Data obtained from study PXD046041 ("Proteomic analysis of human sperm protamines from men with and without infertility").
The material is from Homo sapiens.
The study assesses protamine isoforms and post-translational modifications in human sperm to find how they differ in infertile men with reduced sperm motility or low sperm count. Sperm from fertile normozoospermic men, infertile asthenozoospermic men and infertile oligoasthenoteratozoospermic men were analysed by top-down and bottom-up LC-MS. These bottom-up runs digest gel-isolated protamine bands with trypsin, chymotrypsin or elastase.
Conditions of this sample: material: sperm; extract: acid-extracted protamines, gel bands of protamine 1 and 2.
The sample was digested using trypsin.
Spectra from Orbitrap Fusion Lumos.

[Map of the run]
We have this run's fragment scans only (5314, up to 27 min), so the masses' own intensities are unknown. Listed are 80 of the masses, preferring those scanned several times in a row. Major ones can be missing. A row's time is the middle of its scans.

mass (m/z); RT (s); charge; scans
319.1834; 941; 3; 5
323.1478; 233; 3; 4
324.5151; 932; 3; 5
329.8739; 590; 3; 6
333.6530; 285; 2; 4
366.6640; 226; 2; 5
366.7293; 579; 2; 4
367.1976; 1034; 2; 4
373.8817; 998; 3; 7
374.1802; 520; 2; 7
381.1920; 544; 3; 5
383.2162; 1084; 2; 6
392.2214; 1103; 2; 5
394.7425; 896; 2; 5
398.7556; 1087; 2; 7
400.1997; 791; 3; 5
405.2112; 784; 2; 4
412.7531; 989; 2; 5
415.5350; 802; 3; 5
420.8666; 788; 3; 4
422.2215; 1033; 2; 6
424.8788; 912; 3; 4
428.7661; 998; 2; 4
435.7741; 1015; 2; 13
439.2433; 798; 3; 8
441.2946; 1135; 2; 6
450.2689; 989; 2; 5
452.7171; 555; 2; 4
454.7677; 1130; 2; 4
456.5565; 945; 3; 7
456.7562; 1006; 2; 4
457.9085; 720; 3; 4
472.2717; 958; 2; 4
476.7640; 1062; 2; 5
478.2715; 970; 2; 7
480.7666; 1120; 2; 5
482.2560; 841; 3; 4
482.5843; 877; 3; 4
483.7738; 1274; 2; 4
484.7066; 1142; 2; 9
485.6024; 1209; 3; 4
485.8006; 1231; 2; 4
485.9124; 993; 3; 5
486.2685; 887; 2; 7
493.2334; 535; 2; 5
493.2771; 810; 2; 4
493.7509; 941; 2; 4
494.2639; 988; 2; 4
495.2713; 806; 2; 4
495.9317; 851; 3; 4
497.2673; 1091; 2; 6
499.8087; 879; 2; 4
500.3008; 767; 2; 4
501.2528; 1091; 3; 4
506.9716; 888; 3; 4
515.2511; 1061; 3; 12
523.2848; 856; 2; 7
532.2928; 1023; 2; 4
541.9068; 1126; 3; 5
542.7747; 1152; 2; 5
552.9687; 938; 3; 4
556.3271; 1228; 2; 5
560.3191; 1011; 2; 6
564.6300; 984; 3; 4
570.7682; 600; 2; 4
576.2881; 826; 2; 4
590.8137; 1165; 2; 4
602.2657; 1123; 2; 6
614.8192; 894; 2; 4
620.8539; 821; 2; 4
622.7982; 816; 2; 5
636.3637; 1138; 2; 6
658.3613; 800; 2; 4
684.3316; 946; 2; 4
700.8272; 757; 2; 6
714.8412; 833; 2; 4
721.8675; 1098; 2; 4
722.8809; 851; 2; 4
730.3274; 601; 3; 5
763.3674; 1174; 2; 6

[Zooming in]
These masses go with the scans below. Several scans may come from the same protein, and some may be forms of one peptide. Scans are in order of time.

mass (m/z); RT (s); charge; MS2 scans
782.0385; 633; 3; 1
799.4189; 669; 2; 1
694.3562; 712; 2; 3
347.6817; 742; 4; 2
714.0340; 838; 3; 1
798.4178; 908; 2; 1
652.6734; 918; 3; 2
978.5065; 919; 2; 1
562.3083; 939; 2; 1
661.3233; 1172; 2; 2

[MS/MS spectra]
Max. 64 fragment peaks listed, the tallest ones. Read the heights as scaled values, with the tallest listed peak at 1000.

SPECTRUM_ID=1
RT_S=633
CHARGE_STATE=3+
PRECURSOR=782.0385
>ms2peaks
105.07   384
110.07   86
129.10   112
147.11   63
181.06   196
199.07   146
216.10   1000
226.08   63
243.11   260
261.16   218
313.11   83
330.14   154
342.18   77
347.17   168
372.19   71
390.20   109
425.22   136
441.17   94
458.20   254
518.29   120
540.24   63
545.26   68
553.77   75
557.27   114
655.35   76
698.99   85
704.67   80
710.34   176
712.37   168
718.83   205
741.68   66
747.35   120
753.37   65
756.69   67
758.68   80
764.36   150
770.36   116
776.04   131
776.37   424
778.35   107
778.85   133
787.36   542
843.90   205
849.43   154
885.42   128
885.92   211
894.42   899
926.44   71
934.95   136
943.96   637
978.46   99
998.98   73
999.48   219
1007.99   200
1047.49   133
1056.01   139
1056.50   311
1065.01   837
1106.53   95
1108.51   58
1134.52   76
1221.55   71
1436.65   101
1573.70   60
Proposed peptides:
1) SQNQVTIHSQDQEHGHKENK (firm)
From: Semenogelin-2 (SEMG2, Q02383)
Fragment matches: 147.11: y1, 261.16: y2, 390.20: y3, 518.29: y4, 655.35: y5, 712.37: y6, 849.43: y7, 425.22: y7 2+, 1106.53: y9, 553.77: y9 2+, 1221.55: y10, 1436.65: y12, 718.83: y12 2+, 1573.70: y13, 787.36: y13 2+, 843.90: y14 2+, 894.42: y15 2+, 943.96: y16 2+, 1007.99: y17 2+, 1065.01: y18 2+, 710.34: y18 3+, 216.10: b2, 330.14: b3, 458.20: b4, 557.27: b5, 129.10: y1-H2O, 372.19: y3-H2O, 545.26: y9-NH3 2+, 778.35: y13-H2O 2+, 778.85: y13-NH3 2+, 885.42: y15-H2O 2+, 885.92: y15-NH3 2+, 934.95: y16-H2O 2+, 998.98: y17-H2O 2+, 999.48: y17-NH3 2+, 1056.01: y18-H2O 2+, 1056.50: y18-NH3 2+, 199.07: b2-NH3, 313.11: b3-NH3, 441.17: b4-NH3, 540.24: b5-NH3, 776.04: precursor-H2O 3+, 776.37: precursor-NH3 3+, 243.11: internal QN, 342.18: internal NQV, 110.07: H immonium

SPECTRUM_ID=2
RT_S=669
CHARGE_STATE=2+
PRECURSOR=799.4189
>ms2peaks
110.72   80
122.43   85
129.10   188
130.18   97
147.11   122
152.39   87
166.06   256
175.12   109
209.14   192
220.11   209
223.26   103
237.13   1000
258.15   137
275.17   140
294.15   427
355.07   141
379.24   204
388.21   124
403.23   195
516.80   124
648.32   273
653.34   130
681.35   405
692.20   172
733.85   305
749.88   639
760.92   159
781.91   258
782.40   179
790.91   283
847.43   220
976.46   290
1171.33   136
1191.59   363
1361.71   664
Proposed peptides:
1) VHGLSKEQASASGAQK (firm)
From: Semenogelin-2 (SEMG2, Q02383)
Fragment matches: 147.11: y1, 275.17: y2, 403.23: y4, 648.32: y7, 847.43: y9, 976.46: y10, 1191.59: y12, 1361.71: y14, 681.35: y14 2+, 749.88: y15 2+, 237.13: b2, 294.15: b3, 129.10: y1-H2O, 258.15: y2-NH3, 653.34: b14-H2O 2+, 209.14: a2, 790.91: precursor-NH3 2+

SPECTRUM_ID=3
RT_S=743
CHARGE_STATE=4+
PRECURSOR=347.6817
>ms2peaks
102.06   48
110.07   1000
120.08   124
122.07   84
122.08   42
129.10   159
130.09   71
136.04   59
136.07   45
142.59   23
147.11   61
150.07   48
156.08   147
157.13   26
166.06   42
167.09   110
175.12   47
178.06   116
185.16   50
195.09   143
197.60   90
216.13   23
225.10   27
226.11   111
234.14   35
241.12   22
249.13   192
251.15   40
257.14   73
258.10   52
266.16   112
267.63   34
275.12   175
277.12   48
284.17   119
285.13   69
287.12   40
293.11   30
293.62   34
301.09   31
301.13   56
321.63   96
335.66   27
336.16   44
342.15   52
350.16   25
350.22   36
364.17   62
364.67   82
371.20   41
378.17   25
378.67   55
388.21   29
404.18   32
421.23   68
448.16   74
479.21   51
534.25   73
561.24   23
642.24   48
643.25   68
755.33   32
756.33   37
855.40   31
Proposed peptides:
1) GHFHM(diox)IVIHHK (good)
From: Semenogelin-2 (SEMG2, Q02383)
Fragment matches: 147.11: y1, 284.17: y2, 142.59: y2 2+, 421.23: y3, 195.09: b2, 342.15: b3, 479.21: b4, 642.24: b5, 321.63: b5 2+, 755.33: b6, 378.17: b6 2+, 129.10: y1-H2O, 130.09: y1-NH3, 266.16: y2-H2O, 167.09: a2, 249.13: internal M(diox)I-CO, 251.15: internal IH, 257.14: internal HF-CO, 275.12: internal HH, 277.12: internal M(diox)I, 285.13: internal HF, 301.09: internal HM(diox), 350.22: internal VIH, 388.21: internal IHH, 448.16: internal FHM(diox), 561.24: internal FHM(diox)I, 110.07: H immonium, 120.08: F immonium

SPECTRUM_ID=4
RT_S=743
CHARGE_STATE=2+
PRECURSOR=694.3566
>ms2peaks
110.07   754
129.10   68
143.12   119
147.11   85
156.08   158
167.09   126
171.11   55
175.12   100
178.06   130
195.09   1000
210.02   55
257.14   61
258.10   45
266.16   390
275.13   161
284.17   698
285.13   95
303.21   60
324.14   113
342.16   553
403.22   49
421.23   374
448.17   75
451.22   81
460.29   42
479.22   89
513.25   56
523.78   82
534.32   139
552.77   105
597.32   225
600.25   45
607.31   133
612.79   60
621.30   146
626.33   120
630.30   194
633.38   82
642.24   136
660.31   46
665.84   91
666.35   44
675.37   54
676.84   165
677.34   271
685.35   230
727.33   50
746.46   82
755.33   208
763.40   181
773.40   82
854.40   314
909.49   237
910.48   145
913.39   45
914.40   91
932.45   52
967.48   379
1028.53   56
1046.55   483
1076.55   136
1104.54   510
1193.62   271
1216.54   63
Same neutral mass as scan 3, at another charge and at about the same time. Recurring here: that scan's b2, b3, b4, b5, b6, y1, y2 and y3.
Proposed peptides:
1) GHFHM(diox)IVIHHK (good)
From: Semenogelin-2 (SEMG2, Q02383)
Fragment matches: 147.11: y1, 284.17: y2, 421.23: y3, 633.38: y5, 746.46: y6, 909.49: y7, 1046.55: y8, 523.78: y8 2+, 1193.62: y9, 597.32: y9 2+, 665.84: y10 2+, 195.09: b2, 342.16: b3, 479.22: b4, 642.24: b5, 755.33: b6, 854.40: b7, 967.48: b8, 1104.54: b9, 552.77: b9 2+, 621.30: b10 2+, 129.10: y1-H2O, 266.16: y2-H2O, 403.22: y3-H2O, 324.14: b3-H2O, 167.09: a2, 451.22: a4, 727.33: a6, 1076.55: a9, 685.35: precursor-H2O 2+, 257.14: internal HF-CO, 275.13: internal HH, 285.13: internal HF, 448.17: internal FHM(diox), 513.25: internal HM(diox)IV, 110.07: H immonium

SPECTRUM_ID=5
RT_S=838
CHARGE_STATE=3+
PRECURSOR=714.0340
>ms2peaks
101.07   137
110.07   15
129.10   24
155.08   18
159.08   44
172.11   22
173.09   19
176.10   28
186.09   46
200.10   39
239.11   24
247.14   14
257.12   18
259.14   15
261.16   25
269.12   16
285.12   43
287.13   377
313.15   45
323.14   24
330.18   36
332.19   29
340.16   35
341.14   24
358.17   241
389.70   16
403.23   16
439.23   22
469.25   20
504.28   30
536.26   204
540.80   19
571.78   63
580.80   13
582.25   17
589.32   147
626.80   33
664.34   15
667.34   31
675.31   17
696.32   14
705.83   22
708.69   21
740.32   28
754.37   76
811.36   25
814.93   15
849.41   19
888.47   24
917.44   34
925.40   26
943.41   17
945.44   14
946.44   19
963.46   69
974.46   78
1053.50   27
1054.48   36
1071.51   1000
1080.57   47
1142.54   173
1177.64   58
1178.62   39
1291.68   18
Proposed peptides:
1) HTLSPQNANPPSGQDVPRPK (good)
From: Isoform 3 of Calcium-binding tyrosine phosphorylation-regulated protein (CABYR, O75952-3)
Fragment matches: 1080.57: y10, 540.80: y10 2+, 1177.64: y11, 589.32: y11 2+, 1291.68: y12, 239.11: b2, 439.23: b4, 664.34: b6, 389.70: b7 2+, 849.41: b8, 963.46: b9, 129.10: y1-H2O, 580.80: y11-NH3 2+, 945.44: b9-H2O, 946.44: b9-NH3, 101.07: Q immonium, 110.07: H immonium
Another precursor seems to contribute: TGQAPGYSYTAANK (2+), giving 159.08: b2, 261.16: y2, 287.13: b3, 332.19: y3, 358.17: b4, 403.23: y4, 504.28: y5, 667.34: y6, 675.31: b7, 754.37: y7, 917.44: y8, 925.40: b9, 974.46: y9, 1071.51: y10, 1142.54: y11

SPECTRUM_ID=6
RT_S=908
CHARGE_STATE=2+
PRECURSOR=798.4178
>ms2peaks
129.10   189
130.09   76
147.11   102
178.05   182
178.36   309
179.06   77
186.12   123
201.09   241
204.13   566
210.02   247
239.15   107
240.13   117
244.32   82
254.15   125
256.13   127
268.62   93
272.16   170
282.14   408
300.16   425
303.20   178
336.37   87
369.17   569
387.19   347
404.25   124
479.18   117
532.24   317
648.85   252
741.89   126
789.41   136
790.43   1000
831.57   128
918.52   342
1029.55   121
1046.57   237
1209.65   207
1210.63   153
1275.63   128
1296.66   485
Proposed peptides:
1) (ac)-ASVSYQKPTSTTVGK (firm)
From: Protein SPMIP2 (SPMIP2, Q96LM5)
Fragment matches: 147.11: y1, 204.13: y2, 303.20: y3, 404.25: y4, 790.43: y8, 918.52: y9, 1046.57: y10, 1209.65: y11, 1296.66: y12, 648.85: y12 2+, 741.89: y14 2+, 201.09: b2, 300.16: b3, 387.19: b4, 129.10: y1-H2O, 130.09: y1-NH3, 186.12: y2-H2O, 1029.55: y10-NH3, 282.14: b3-H2O, 369.17: b4-H2O, 532.24: b5-H2O, 1275.63: b12-H2O, 272.16: a3, 789.41: precursor-H2O 2+

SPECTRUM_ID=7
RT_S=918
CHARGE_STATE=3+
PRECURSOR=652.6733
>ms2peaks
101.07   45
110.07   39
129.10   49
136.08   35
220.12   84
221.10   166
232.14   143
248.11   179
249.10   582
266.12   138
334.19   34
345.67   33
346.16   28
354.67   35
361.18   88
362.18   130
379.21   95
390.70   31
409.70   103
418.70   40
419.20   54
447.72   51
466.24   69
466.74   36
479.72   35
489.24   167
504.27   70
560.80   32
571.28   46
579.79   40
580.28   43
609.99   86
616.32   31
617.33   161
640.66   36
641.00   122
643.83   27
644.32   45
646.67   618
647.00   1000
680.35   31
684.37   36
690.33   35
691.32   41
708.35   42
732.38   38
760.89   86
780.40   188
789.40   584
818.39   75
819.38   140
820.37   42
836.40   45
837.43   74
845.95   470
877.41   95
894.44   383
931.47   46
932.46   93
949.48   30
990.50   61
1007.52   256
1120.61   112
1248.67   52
Proposed peptides:
1) QHLGGSQQLLNYKQEGR (firm)
From: Semenogelin-2 (SEMG2, Q02383)
Fragment matches: 232.14: y2, 361.18: y3, 489.24: y4, 617.33: y5, 780.40: y6, 390.70: y6 2+, 894.44: y7, 447.72: y7 2+, 1007.52: y8, 504.27: y8 2+, 1120.61: y9, 560.80: y9 2+, 1248.67: y10, 732.38: y12 2+, 760.89: y13 2+, 789.40: y14 2+, 845.95: y15 2+, 609.99: y16 3+, 266.12: b2, 379.21: b3, 580.28: b6, 708.35: b7, 354.67: b7 2+, 836.40: b8, 418.70: b8 2+, 949.48: b9, 877.41: y7-NH3, 990.50: y8-NH3, 616.32: y10-NH3 2+, 680.35: y11-NH3 2+, 837.43: y15-NH3 2+, 248.11: b2-H2O, 249.10: b2-NH3, 362.18: b3-NH3, 419.20: b4-NH3, 690.33: b7-H2O, 691.32: b7-NH3, 345.67: b7-H2O 2+, 346.16: b7-NH3 2+, 818.39: b8-H2O, 819.38: b8-NH3, 409.70: b8-H2O 2+, 931.47: b9-H2O, 932.46: b9-NH3, 466.24: b9-H2O 2+, 466.74: b9-NH3 2+, 101.07: a1, 646.67: precursor-H2O 3+, 647.00: precursor-NH3 3+, 110.07: H immonium, 136.08: Y immonium

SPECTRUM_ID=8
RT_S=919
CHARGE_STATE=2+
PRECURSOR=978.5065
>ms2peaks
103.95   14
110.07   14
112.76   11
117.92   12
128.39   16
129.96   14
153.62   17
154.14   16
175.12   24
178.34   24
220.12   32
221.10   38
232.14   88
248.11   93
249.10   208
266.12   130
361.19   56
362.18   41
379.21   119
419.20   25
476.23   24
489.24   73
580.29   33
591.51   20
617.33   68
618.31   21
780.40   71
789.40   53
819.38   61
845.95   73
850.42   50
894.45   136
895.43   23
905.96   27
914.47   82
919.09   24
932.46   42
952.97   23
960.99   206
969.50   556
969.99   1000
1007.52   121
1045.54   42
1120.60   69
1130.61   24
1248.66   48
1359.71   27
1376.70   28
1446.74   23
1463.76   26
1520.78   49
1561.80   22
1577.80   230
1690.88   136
The same neutral mass as scan 7, in a different charge state and at about the same time. Shared peaks include that scan's y5, y6, y7, y8, y9, y10, y14 2+ and y15 2+.
Proposed peptides:
1) QHLGGSQQLLNYKQEGR (firm)
From: Semenogelin-2 (SEMG2, Q02383)
Fragment matches: 175.12: y1, 232.14: y2, 361.19: y3, 489.24: y4, 617.33: y5, 780.40: y6, 894.45: y7, 1007.52: y8, 1120.60: y9, 1248.66: y10, 1376.70: y11, 1463.76: y12, 1520.78: y13, 1577.80: y14, 789.40: y14 2+, 1690.88: y15, 845.95: y15 2+, 914.47: y16 2+, 266.12: b2, 379.21: b3, 580.29: b6, 1359.71: y11-NH3, 1446.74: y12-NH3, 905.96: y16-NH3 2+, 248.11: b2-H2O, 249.10: b2-NH3, 362.18: b3-NH3, 419.20: b4-NH3, 476.23: b5-NH3, 819.38: b8-NH3, 932.46: b9-NH3, 1045.54: b10-NH3, 969.50: precursor-H2O 2+, 969.99: precursor-NH3 2+, 110.07: H immonium

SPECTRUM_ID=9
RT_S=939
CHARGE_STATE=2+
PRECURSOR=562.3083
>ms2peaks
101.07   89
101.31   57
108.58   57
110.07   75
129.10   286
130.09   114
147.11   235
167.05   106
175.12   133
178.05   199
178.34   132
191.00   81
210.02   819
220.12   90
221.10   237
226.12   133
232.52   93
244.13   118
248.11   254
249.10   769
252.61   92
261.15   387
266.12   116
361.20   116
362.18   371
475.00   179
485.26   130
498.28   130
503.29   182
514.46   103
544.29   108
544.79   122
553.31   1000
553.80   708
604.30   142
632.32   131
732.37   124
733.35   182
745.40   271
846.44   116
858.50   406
Proposed peptides:
1) QHLLEEINK (firm)
From: Spermatogenesis-associated protein 45 (SPATA45, Q537H7)
Fragment matches: 147.11: y1, 261.15: y2, 503.29: y4, 632.32: y5, 745.40: y6, 858.50: y7, 498.28: y8 2+, 266.12: b2, 129.10: y1-H2O, 130.09: y1-NH3, 244.13: y2-NH3, 485.26: y4-H2O, 248.11: b2-H2O, 249.10: b2-NH3, 361.20: b3-H2O, 362.18: b3-NH3, 604.30: b5-NH3, 732.37: b6-H2O, 733.35: b6-NH3, 846.44: b7-NH3, 101.07: a1, 553.31: precursor-H2O 2+, 553.80: precursor-NH3 2+, 110.07: H immonium

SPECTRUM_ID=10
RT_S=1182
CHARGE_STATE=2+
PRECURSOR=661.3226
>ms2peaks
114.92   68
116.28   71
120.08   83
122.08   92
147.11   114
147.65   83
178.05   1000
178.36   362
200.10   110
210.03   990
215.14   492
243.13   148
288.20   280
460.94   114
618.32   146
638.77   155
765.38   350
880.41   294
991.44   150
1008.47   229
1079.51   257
Proposed peptides:
1) EIAQDFNTDLR (firm)
From: Histone H3.3C (H3-5, Q6NXT2)
Fragment matches: 288.20: y2, 618.32: y5, 765.38: y6, 880.41: y7, 1008.47: y8, 1079.51: y9, 243.13: b2, 991.44: y8-NH3, 215.14: a2, 200.10: internal AQ, 120.08: F immonium

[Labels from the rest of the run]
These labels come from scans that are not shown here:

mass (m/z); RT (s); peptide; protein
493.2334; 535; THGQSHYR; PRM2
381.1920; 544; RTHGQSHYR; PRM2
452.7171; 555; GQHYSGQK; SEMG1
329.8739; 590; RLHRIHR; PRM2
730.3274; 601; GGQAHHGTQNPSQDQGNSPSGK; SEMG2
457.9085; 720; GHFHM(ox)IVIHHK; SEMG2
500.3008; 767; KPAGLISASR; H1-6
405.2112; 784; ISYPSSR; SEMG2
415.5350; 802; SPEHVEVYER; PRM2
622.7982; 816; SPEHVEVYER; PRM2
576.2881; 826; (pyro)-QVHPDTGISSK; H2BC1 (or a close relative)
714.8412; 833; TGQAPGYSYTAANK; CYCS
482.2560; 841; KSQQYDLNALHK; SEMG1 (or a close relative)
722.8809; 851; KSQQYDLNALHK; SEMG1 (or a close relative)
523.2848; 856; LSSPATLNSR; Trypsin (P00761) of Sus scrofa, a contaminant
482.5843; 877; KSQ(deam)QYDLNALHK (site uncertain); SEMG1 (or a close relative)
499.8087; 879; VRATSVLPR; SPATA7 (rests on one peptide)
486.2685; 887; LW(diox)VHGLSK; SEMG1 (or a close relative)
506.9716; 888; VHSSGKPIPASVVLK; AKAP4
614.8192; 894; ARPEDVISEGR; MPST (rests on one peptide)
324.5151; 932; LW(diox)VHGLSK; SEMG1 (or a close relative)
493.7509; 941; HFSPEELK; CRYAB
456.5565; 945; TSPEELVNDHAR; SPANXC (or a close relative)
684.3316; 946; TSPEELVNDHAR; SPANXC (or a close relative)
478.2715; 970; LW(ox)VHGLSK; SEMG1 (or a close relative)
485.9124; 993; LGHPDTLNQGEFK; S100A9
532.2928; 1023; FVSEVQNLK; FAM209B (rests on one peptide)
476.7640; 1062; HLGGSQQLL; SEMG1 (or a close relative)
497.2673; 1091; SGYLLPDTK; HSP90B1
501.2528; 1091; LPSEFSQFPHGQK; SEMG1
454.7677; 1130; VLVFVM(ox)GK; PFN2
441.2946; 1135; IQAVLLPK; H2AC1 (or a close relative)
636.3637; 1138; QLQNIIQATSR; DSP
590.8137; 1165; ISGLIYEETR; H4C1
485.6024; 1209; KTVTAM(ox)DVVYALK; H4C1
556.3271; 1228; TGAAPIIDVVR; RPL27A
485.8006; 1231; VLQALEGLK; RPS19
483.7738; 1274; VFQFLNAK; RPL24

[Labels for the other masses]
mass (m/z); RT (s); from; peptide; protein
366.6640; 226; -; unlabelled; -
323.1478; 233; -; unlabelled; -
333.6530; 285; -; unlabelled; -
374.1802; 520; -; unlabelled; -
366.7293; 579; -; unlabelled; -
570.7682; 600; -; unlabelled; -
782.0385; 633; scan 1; SQNQVTIHSQDQEHGHKENK; SEMG2
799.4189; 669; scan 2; VHGLSKEQASASGAQK; SEMG2
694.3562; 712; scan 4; GHFHM(diox)IVIHHK; SEMG2
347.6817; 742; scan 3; GHFHM(diox)IVIHHK; SEMG2
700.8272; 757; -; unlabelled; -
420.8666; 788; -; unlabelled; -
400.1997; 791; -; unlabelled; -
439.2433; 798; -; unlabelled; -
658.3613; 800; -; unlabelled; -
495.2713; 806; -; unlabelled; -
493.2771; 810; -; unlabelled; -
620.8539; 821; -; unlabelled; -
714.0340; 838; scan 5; HTLSPQNANPPSGQDVPRPK; CABYR
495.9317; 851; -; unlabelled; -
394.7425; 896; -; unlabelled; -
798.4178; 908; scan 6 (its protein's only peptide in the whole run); (ac)-ASVSYQKPTSTTVGK; SPMIP2 (rests on one peptide)
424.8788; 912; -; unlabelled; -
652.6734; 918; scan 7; QHLGGSQQLLNYKQEGR; SEMG2
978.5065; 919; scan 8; QHLGGSQQLLNYKQEGR; SEMG2
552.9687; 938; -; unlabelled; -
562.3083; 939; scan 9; QHLLEEINK; SPATA45
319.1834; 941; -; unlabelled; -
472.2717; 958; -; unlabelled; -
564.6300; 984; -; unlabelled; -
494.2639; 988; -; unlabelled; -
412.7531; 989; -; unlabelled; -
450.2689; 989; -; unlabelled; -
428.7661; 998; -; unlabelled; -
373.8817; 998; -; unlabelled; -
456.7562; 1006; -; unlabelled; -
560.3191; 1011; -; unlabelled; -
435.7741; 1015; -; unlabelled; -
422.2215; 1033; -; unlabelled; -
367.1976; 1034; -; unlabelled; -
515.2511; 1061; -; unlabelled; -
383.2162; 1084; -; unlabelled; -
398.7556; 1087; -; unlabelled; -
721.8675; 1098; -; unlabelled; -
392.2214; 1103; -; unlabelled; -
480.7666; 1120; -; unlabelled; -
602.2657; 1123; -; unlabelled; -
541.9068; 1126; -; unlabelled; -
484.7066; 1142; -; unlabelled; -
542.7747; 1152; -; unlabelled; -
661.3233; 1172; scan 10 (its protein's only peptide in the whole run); EIAQDFNTDLR; H3-5 (rests on one peptide)
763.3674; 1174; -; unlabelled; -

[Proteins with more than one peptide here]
- Scans 1, 2, 3, 4, 7 and 8: 4 peptides of Semenogelin-2 (SEMG2, Q02383). These scans cover residues 98-114, 121-131, 168-183 and 326-345 of its 582 residues.